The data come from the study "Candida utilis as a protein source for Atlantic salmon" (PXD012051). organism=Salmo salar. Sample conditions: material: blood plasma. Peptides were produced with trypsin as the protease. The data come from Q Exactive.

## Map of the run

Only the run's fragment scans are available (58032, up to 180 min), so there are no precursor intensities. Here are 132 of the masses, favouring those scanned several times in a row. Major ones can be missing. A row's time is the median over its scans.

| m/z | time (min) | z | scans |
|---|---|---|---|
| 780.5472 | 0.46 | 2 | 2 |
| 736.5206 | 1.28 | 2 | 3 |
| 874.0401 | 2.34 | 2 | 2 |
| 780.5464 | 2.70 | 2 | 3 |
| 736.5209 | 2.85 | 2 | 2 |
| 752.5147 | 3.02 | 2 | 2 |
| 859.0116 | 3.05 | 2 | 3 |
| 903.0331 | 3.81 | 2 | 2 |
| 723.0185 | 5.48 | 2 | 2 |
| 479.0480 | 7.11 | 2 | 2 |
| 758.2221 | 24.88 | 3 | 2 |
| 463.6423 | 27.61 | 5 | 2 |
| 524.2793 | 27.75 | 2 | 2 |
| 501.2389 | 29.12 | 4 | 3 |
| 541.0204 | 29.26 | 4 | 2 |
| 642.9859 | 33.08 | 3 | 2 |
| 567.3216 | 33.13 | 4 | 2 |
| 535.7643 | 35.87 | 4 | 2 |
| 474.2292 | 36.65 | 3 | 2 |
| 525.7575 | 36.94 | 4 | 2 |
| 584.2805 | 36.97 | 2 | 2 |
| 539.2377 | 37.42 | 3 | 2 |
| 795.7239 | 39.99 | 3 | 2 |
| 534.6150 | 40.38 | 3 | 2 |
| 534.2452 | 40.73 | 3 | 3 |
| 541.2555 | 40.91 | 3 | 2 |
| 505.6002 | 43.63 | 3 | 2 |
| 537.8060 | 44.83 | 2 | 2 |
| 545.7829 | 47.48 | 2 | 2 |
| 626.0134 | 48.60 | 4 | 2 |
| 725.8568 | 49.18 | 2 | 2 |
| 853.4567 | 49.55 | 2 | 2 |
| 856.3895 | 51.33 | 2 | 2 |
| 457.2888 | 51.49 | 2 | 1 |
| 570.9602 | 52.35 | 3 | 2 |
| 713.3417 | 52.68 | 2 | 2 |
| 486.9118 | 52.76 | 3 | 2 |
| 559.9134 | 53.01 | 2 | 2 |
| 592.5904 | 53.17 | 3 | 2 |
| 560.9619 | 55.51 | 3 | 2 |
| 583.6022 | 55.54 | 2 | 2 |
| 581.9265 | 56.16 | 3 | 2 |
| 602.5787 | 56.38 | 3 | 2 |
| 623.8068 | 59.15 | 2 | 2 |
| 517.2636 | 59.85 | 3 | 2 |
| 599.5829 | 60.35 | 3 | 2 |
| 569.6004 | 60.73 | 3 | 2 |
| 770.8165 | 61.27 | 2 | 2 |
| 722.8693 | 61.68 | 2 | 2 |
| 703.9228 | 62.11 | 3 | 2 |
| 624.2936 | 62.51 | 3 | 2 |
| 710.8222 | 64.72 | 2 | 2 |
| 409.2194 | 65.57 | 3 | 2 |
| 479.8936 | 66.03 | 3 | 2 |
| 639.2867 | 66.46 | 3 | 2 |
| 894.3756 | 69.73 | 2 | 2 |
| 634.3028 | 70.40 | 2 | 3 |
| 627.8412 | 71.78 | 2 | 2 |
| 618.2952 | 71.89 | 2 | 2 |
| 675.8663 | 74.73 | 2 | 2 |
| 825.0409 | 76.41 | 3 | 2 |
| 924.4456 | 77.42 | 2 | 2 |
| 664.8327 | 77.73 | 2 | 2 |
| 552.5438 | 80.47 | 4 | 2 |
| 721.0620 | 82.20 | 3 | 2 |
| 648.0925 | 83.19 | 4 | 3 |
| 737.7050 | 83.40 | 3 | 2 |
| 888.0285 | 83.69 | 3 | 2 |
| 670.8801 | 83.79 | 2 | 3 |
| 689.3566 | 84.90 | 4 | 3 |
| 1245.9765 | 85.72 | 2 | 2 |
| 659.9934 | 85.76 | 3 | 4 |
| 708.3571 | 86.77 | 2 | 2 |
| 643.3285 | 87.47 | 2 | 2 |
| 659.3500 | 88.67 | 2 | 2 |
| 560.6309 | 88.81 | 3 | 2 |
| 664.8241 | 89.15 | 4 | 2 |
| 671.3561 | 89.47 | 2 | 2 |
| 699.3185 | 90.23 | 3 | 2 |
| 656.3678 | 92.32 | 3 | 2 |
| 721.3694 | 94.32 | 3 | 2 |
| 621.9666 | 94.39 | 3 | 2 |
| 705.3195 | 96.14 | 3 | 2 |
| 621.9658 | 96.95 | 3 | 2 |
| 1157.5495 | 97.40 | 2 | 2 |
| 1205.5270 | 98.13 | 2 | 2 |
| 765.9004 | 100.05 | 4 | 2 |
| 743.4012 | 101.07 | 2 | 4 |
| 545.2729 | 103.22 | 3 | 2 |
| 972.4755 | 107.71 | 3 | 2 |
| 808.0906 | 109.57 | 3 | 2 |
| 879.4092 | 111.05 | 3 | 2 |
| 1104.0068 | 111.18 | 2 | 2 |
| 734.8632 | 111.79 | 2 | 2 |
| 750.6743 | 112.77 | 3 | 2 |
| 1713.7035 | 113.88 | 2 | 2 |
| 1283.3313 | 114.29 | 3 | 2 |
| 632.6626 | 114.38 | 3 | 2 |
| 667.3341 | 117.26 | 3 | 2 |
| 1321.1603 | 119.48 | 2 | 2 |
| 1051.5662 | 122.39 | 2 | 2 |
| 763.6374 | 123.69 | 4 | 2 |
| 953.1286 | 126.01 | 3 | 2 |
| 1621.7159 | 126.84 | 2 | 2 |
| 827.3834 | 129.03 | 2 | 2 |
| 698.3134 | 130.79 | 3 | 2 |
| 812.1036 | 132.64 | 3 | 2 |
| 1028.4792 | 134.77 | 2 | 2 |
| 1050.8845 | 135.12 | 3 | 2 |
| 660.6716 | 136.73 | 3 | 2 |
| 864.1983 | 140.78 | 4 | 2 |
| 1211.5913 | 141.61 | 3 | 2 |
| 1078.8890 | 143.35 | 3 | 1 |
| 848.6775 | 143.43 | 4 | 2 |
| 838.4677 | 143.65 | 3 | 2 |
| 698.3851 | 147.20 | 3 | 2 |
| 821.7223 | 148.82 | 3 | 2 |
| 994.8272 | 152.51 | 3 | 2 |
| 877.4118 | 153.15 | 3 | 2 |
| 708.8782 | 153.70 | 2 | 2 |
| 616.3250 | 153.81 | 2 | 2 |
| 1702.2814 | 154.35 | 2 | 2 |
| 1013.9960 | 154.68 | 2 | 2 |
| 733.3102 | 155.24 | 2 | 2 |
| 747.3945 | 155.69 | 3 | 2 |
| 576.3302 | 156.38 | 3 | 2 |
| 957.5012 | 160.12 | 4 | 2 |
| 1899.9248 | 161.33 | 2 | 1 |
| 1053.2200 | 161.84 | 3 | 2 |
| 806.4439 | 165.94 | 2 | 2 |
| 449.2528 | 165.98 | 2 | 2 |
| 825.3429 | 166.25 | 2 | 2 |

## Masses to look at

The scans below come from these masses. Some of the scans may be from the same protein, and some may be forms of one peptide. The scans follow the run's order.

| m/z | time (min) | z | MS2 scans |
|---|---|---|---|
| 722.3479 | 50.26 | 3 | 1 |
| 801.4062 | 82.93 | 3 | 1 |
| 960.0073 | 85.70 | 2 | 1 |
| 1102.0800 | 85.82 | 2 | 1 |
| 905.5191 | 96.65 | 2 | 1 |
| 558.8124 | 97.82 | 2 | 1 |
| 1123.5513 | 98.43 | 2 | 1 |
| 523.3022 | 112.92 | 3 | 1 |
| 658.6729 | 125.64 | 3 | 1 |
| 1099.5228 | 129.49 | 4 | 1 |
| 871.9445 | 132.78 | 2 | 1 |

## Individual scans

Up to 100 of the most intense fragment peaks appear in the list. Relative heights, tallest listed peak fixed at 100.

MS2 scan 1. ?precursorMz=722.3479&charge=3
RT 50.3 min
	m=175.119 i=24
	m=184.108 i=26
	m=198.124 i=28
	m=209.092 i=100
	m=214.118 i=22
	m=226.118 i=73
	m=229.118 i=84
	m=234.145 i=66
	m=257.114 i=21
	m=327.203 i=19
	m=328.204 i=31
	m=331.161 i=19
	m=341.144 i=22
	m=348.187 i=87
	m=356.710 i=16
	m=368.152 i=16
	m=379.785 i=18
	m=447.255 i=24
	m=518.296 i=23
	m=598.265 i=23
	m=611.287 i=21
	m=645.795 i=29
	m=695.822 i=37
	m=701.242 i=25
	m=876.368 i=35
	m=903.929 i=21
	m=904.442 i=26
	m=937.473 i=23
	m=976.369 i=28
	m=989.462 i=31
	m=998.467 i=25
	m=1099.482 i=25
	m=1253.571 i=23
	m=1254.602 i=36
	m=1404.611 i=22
Fragment ions: y2+ = 234.15 | y3+ = 348.19 | y4+ = 447.26 | y5+ = 518.30 | y9+ = 937.47 | y12+ = 1253.57 | y13++ = 695.82 | y17++ = 903.93 | y3-NH3+ = 331.16 | b2-NH3+ = 226.12 | b3-NH3+ = 341.14
Ranking:
  NKDMATLHGVC[Carbamidomethyl]GTNFAVNSK via the M+1 peak, probability 90%
Source protein: Apolipoprotein B-100 (LOC106571178, A0A1S3M854)

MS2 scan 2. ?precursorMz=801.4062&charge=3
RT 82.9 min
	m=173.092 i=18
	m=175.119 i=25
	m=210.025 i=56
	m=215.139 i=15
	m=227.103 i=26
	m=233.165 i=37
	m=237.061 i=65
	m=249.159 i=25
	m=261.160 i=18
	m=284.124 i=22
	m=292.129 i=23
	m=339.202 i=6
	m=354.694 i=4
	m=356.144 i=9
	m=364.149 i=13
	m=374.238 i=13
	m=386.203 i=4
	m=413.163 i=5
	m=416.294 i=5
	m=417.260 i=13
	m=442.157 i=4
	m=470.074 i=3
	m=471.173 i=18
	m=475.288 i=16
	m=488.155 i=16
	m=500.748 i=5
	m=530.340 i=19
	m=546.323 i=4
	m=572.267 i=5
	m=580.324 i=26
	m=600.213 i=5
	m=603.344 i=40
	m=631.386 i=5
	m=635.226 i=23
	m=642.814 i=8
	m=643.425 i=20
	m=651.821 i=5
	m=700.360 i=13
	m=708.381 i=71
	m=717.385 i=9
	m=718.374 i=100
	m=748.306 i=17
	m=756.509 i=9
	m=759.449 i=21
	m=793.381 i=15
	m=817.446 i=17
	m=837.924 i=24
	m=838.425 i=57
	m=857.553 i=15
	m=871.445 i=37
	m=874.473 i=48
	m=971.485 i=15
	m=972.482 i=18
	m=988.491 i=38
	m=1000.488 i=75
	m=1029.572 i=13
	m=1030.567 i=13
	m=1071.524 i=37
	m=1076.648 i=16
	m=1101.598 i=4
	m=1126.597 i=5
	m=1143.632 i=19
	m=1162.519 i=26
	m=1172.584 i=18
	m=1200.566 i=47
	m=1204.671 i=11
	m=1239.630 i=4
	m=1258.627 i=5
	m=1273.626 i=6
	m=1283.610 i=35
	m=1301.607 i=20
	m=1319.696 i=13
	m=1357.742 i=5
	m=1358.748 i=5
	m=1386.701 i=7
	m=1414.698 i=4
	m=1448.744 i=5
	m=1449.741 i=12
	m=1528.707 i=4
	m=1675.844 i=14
Fragment ions: y3+ = 374.24 | y4+ = 475.29 | y5+ = 546.32 | y6+ = 603.34 | y7+ = 718.37 | y8+ = 817.45 | y9+ = 874.47 | y10+ = 988.49 | y11+ = 1101.60 | b3+ = 417.26 | b4+ = 580.32 | b5+ = 708.38 | b5++ = 354.69 | b6+ = 871.45 | b7+ = 1000.49 | b7++ = 500.75 | b8+ = 1071.52 | b9+ = 1200.57 | b10+ = 1301.61 | b11+ = 1414.70 | b13++ = 793.38 | y7-H2O+ = 700.36 | y10-NH3+ = 971.49 | b10-H2O+ = 1283.61 | a10+ = 1273.63 | a11+ = 1386.70 | int AT = 173.09 | int TL = 215.14 | int FL-CO = 233.17 | int FL = 261.16 | int YQ = 292.13 | int YEA = 364.15 | int TLNG = 386.20 | y10-NH3+ iso1 = 972.48
Ranking:
  RFLYQYEAETLNGVN[Deamidated]GATNLK, probability 98%
Source protein: Apolipoprotein B-100 (LOC106571178, A0A1S3M854)

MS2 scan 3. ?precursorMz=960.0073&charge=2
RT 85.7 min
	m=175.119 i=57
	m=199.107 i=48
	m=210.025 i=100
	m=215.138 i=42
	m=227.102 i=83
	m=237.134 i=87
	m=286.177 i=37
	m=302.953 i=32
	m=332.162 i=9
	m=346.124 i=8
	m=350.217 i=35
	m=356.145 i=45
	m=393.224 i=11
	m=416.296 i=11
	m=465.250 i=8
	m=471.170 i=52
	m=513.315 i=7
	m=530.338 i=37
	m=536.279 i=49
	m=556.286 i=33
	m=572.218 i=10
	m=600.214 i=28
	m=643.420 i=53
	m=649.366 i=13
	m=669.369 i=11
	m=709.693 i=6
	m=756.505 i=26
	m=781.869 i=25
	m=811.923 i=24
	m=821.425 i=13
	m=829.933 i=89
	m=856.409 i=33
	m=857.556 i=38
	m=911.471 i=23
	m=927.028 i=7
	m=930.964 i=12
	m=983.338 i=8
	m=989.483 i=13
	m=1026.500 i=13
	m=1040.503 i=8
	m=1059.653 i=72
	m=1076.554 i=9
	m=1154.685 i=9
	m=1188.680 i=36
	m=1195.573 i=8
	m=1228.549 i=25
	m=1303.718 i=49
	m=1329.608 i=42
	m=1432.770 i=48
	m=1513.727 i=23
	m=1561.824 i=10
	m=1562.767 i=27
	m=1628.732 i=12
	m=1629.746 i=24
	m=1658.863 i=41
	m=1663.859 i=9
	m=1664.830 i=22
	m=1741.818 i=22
Fragment ions: y1+ = 175.12 | y3+ = 416.30 | y4+ = 530.34 | y5+ = 643.42 | y6+ = 756.51 | y7+ = 857.56 | y9+ = 1059.65 | y10+ = 1188.68 | y11+ = 1303.72 | y12+ = 1432.77 | y13+ = 1561.82 | y14+ = 1658.86 | y14++ = 829.93 | y4-NH3+ = 513.32 | y14-NH3++ = 821.43 | int DET = 346.12 | int PEE = 356.15 | int PEED = 471.17 | int PEEDE = 600.21
Ranking:
  LFPEEDETTTILNIKR, probability 99%
Source protein: Apolipoprotein B-100 (LOC106571178, A0A1S3M854)

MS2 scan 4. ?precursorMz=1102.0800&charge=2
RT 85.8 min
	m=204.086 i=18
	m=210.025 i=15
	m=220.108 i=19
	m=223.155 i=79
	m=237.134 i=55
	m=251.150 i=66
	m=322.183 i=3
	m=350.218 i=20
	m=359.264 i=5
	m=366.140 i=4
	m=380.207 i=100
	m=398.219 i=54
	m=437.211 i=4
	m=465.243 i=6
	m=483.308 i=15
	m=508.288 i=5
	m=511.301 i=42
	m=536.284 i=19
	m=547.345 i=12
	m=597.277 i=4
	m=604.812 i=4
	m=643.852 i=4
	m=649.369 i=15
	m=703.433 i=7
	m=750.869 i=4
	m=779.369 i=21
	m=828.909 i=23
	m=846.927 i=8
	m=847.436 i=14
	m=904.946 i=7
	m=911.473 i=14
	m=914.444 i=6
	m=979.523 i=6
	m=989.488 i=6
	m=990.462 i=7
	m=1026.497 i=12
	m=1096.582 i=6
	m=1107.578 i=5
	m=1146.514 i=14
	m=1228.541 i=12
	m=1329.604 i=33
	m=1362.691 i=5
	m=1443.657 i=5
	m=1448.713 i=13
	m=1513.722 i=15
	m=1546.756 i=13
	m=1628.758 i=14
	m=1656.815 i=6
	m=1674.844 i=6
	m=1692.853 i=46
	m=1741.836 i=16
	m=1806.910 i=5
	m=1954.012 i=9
Fragment ions: y3+ = 359.26 | y5+ = 547.35 | y7+ = 703.43 | y10+ = 1096.58 | y13+ = 1448.71 | y15+ = 1692.85 | y15++ = 846.93 | b2+ = 251.15 | b3+ = 398.22 | b4+ = 511.30 | b8+ = 979.52 | b9+ = 1107.58 | b10++ = 604.81 | b12++ = 750.87 | b13++ = 779.37 | b14+ = 1656.82 | b14++ = 828.91 | y15-H2O+ = 1674.84 | b3-H2O+ = 380.21 | b16-NH3++ = 914.44 | a2+ = 223.16 | a4+ = 483.31 | int PFSHQ = 597.28 | y15++ iso1 = 847.44
Ranking:
  HIFLPFSHQTEYGVSTLVK, probability 99%
Source protein: Apolipoprotein B-100 (LOC106571178, A0A1S3M854)

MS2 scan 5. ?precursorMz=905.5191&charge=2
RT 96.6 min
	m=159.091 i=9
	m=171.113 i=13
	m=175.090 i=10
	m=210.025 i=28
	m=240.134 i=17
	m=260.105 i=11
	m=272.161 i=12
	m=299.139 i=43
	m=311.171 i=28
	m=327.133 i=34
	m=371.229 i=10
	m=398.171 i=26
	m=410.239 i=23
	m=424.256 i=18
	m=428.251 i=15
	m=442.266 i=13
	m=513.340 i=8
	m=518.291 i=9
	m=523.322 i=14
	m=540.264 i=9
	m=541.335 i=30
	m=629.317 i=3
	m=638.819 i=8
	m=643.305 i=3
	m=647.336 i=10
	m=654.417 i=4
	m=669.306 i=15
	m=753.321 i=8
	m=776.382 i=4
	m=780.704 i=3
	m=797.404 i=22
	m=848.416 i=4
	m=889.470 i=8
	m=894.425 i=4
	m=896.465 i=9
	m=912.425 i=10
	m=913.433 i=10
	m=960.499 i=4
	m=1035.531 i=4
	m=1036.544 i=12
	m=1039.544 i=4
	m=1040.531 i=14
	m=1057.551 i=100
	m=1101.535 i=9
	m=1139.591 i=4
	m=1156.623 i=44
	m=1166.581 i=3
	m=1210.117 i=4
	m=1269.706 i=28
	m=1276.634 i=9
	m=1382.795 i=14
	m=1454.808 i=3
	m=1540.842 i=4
Fragment ions: y4+ = 518.29 | y5+ = 647.34 | y6+ = 776.38 | y7+ = 889.47 | y8+ = 960.50 | y9+ = 1057.55 | y10+ = 1156.62 | y11+ = 1269.71 | y12+ = 1382.80 | b2+ = 171.11 | b5+ = 428.25 | b6+ = 541.34 | b7+ = 654.42 | y9-H2O+ = 1039.54 | y9-NH3+ = 1040.53 | y10-NH3+ = 1139.59 | b5-H2O+ = 410.24 | b6-H2O+ = 523.32 | a6+ = 513.34 | int SAL = 272.16 | int IVSA = 371.23 | int PALEE = 540.26 | int PALEEE = 669.31
Ranking:
  GIVSALIVPALEEEKNK, probability 99%
Source protein: Apolipoprotein B-100 (LOC106571178, A0A1S3M854)

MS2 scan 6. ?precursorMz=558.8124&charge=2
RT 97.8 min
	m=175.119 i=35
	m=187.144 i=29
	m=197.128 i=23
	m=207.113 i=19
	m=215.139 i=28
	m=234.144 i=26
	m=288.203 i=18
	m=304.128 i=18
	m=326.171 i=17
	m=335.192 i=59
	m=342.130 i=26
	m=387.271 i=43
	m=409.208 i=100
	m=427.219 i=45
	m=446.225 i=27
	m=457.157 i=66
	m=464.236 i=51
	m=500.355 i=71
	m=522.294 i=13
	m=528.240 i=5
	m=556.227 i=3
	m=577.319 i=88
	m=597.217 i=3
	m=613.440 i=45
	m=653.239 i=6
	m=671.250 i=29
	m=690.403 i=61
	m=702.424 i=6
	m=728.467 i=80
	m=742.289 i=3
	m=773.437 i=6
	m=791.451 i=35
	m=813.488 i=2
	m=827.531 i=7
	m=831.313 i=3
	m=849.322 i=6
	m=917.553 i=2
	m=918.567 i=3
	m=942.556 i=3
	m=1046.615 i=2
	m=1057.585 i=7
Fragment ions: y2+ = 234.14 | y3+ = 335.19 | y4+ = 464.24 | y5+ = 577.32 | y6+ = 690.40 | y7+ = 791.45 | b3+ = 326.17 | b4+ = 427.22 | y4-H2O+ = 446.23 | y7-H2O+ = 773.44 | b4-H2O+ = 409.21 | b5-H2O+ = 522.29 | int TL-CO = 187.14 | int TL-H2O = 197.13 | int TL = 215.14
Ranking:
  [Gln->pyro-Glu]-QTLTLLETSK, probability 99%
Source protein: Apolipoprotein B-100 (LOC106571178, A0A1S3M854)

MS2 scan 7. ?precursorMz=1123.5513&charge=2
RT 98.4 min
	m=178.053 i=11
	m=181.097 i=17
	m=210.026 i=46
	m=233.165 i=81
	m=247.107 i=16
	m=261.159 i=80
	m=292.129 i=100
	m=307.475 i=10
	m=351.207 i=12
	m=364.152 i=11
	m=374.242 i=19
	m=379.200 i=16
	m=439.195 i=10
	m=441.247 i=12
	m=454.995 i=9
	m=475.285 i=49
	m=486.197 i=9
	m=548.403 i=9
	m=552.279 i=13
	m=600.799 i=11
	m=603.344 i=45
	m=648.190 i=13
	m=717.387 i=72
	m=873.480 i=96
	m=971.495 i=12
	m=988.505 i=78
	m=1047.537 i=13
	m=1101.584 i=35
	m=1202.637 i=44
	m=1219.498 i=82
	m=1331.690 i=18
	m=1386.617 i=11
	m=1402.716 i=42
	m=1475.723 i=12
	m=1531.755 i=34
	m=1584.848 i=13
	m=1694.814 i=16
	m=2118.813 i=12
Compared with scan 2, this peptide measures about 156.11 Da lighter. Recurring here: scan 2's y3+, y4+, y6+, y10+ and y11+. Moved by the same mass: scan 2's b5+ to 552.28 (b4+ here).
Fragment ions: y3+ = 374.24 | y4+ = 475.29 | y6+ = 603.34 | y7+ = 717.39 | y9+ = 873.48 | y10+ = 988.51 | y11+ = 1101.58 | y12+ = 1202.64 | y13+ = 1331.69 | y14+ = 1402.72 | y15+ = 1531.76 | y16+ = 1694.81 | b2+ = 261.16 | b4+ = 552.28 | a2+ = 233.17 | int YQ = 292.13 | int YEA = 364.15
Ranking:
  FLYQYEAETLN[Deamidated]GVNGATNLK, probability 99%
Source protein: Apolipoprotein B-100 (LOC106571178, A0A1S3M854)

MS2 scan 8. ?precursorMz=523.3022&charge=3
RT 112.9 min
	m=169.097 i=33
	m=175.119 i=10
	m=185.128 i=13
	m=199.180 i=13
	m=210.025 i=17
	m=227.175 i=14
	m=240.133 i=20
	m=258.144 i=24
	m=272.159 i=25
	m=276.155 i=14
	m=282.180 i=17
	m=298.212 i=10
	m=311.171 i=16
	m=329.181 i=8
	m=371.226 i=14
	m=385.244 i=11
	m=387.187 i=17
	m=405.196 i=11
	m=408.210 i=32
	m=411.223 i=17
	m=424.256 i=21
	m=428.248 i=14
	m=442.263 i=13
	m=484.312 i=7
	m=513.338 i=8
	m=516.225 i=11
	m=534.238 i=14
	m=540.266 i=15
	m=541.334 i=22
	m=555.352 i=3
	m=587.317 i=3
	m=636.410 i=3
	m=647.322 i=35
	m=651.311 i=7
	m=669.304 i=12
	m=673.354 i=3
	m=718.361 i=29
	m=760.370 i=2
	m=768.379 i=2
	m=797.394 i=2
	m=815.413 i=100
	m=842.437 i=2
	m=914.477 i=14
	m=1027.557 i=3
Relative to scan 5, the neutral mass is about 242.14 Da lighter. The peaks in common include that scan's b5+ and b6+. Moved by the same mass: that scan's y4+ to 276.16 (y2+ here), y5+ to 405.20 (y3+ here), y6+ to 534.24 (y4+ here), y7+ to 647.32 (y5+ here), y8+ to 718.36 (y6+ here).
Fragment ions: y2+ = 276.16 | y3+ = 405.20 | y4+ = 534.24 | y5+ = 647.32 | y6+ = 718.36 | y7+ = 815.41 | y7++ = 408.21 | y8+ = 914.48 | y9+ = 1027.56 | b5+ = 428.25 | b6+ = 541.33 | y2-H2O+ = 258.14 | y3-H2O+ = 387.19 | y4-H2O+ = 516.23 | y7-H2O+ = 797.39 | b7-H2O+ = 636.41 | a6+ = 513.34 | int PA = 169.10 | int AL = 185.13 | int LI-CO = 199.18 | int LI = 227.18 | int SAL = 272.16 | int PAL = 282.18 | int ALI = 298.21 | int IVSA = 371.23 | int SALI = 385.24 | int PALE = 411.22 | int PALEE = 540.27 | int PALEEE = 669.30
Ranking:
  GIVSALIVPALEEEK, probability 99%
Source protein: Apolipoprotein B-100 (LOC106571178, A0A1S3M854)

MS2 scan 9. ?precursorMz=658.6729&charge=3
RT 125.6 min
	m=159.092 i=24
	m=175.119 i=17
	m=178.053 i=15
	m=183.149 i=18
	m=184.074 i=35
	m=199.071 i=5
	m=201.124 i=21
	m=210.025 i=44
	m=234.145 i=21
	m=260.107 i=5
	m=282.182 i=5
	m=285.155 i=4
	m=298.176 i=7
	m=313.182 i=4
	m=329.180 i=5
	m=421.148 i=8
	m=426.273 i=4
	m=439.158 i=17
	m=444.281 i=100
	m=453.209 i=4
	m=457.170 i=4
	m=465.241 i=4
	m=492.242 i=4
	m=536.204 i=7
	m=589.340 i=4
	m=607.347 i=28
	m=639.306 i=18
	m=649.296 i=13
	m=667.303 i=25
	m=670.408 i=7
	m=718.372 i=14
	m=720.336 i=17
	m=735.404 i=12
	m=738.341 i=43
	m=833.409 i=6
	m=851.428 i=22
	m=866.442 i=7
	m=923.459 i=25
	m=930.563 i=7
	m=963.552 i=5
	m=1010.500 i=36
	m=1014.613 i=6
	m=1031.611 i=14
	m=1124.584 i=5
Fragment ions: y2+ = 234.15 | y4+ = 444.28 | y5+ = 607.35 | y6+ = 735.40 | y7+ = 866.44 | y8+ = 923.46 | y9+ = 1010.50 | b4+ = 457.17 | b6+ = 667.30 | b7+ = 738.34 | b8+ = 851.43 | y4-H2O+ = 426.27 | y5-H2O+ = 589.34 | y6-NH3+ = 718.37 | b4-H2O+ = 439.16 | b5-H2O+ = 536.20 | b6-H2O+ = 649.30 | b7-H2O+ = 720.34 | b8-H2O+ = 833.41 | a6+ = 639.31 | int IS = 201.12 | int MQ = 260.11 | int PLA = 282.18 | int SPL = 298.18
Ranking:
  DH[Oxidation]TSPLAIISGMQYPLSK, probability 70%
Source protein: Apolipoprotein B-100 (LOC106571178, A0A1S3M854), if the peptide is right

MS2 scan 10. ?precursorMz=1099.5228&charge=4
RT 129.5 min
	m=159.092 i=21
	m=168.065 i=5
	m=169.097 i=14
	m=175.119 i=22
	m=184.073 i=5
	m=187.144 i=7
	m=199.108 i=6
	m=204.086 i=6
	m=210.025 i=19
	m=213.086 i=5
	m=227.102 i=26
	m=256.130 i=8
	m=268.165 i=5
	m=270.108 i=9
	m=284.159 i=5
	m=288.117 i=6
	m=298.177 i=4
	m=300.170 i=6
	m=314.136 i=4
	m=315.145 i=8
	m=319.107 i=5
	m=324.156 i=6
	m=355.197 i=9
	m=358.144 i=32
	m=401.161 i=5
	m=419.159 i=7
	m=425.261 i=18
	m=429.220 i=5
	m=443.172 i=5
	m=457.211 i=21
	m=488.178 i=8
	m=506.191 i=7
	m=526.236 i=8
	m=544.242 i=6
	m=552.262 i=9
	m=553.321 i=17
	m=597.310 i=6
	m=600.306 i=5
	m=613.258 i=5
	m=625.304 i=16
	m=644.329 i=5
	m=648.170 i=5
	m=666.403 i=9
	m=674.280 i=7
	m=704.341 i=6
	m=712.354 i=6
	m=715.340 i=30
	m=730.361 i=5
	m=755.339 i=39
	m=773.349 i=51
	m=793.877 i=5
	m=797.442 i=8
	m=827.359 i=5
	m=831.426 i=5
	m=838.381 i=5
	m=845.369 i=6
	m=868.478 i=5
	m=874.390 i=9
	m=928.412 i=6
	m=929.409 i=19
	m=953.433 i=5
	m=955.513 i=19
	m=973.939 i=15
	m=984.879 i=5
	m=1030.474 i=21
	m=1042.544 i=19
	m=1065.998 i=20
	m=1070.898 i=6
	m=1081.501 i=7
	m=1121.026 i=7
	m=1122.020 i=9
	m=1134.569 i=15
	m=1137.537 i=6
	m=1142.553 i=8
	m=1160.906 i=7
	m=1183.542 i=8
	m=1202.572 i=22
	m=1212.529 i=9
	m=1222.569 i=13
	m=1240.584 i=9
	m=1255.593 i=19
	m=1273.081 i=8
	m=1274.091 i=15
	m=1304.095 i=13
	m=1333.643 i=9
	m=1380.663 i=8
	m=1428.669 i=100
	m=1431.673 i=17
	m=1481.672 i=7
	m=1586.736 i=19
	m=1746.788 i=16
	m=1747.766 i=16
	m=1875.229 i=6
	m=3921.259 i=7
Fragment ions: y1+ = 175.12 | y3+ = 425.26 | y4+ = 553.32 | y5+ = 666.40 | y6+ = 797.44 | y7+ = 868.48 | y8+ = 955.51 | y9+ = 1042.54 | y10+ = 1202.57 | y12+ = 1428.67 | y14+ = 1586.74 | y14++ = 793.88 | y15+ = 1746.79 | y17++ = 973.94 | y18++ = 1030.47 | y19++ = 1066.00 | y24++ = 1380.66 | y26++ = 1481.67 | y33+++ = 1240.58 | b3+ = 288.12 | b4+ = 419.16 | b5+ = 506.19 | b7+ = 674.28 | b8+ = 773.35 | y16-H2O++ = 929.41 | y20-H2O++ = 1121.03 | b3-H2O+ = 270.11 | b5-H2O+ = 488.18 | b8-H2O+ = 755.34 | int PA = 169.10 | int TP = 199.11 | int PE = 227.10 | int SPA = 256.13 | int PAV = 268.17 | int WQ = 315.15 | int C[Carbamidomethyl]GT = 319.11 | int SPAV = 355.20 | immonium W = 159.09
Ranking:
  GETMSPAVPEM[Oxidation]VSVSDTLTWQALAQ[Deamidated]C[Carbamidomethyl]GTPEC[Carbamidomethyl]SSAMLQHLR via the M+2 peak, probability 70%
  GETMSPAVPEM[Oxidation]VSVSDTLTWQALAQC[Carbamidomethyl]GTPEC[Carbamidomethyl]SSAMLQHLR via the M+3 peak, probability 20%
Deamidation and a 13C precursor both add about 1 Da.
Source protein: Apolipoprotein B-100 (LOC106571178, A0A1S3M854)

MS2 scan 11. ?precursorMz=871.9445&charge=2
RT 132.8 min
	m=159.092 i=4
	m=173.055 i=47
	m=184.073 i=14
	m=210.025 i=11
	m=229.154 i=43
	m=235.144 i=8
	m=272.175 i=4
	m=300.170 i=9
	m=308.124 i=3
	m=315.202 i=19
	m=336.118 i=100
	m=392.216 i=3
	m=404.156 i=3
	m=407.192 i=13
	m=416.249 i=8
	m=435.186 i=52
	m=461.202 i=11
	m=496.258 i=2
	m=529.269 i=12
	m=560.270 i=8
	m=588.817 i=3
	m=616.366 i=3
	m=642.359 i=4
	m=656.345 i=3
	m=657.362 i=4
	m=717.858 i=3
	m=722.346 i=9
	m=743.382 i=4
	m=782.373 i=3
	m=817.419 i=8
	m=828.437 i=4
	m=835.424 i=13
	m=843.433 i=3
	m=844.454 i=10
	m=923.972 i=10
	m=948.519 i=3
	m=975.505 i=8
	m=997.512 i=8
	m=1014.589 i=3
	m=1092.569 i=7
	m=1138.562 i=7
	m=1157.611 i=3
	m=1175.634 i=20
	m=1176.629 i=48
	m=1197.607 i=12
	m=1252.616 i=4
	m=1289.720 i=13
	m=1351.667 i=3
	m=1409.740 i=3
Fragment ions: y2+ = 229.15 | y3+ = 392.22 | b7+ = 722.35 | b8+ = 835.42 | b9+ = 948.52 | b11+ = 1092.57 | b13+ = 1351.67 | b8-H2O+ = 817.42
Ranking:
  DHTSPLAIISGMQYPL, probability 85%
Source protein: Apolipoprotein B-100 (LOC106571178, A0A1S3M854)

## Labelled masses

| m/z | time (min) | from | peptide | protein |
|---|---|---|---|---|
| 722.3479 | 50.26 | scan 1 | NKDMATLHGVC[Carbamidomethyl]GTNFAVNSK via the M+1 peak | Apolipoprotein B-100 (A0A1S3M854) |
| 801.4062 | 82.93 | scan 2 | RFLYQYEAETLNGVN[Deamidated]GATNLK | Apolipoprotein B-100 (A0A1S3M854) |
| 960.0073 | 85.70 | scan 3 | LFPEEDETTTILNIKR | Apolipoprotein B-100 (A0A1S3M854) |
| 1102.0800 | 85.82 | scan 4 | HIFLPFSHQTEYGVSTLVK | Apolipoprotein B-100 (A0A1S3M854) |
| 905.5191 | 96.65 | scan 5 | GIVSALIVPALEEEKNK | Apolipoprotein B-100 (A0A1S3M854) |
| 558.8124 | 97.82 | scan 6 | [Gln->pyro-Glu]-QTLTLLETSK | Apolipoprotein B-100 (A0A1S3M854) |
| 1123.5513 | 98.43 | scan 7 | FLYQYEAETLN[Deamidated]GVNGATNLK | Apolipoprotein B-100 (A0A1S3M854) |
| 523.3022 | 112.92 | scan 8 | GIVSALIVPALEEEK | Apolipoprotein B-100 (A0A1S3M854) |
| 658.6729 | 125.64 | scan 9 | DH[Oxidation]TSPLAIISGMQYPLSK (uncertain) | Apolipoprotein B-100 (A0A1S3M854), if the peptide is right |
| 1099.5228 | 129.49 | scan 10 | GETMSPAVPEM[Oxidation]VSVSDTLTWQALAQ[Deamidated]C[Carbamidomethyl]GTPEC[Carbamidomethyl]SSAMLQHLR via the M+2 peak (uncertain) | Apolipoprotein B-100 (A0A1S3M854) |
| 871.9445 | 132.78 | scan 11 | DHTSPLAIISGMQYPL | Apolipoprotein B-100 (A0A1S3M854) |

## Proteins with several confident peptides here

- Scans 1, 2, 3, 4, 5, 6, 7, 8, 10 and 11: 10 peptides of Apolipoprotein B-100 (LOC106571178, A0A1S3M854). These scans cover residues 43-63, 135-185, 209-224, 254-282 and 350-389 of its 3313 residues. Scan 9 may belong here too.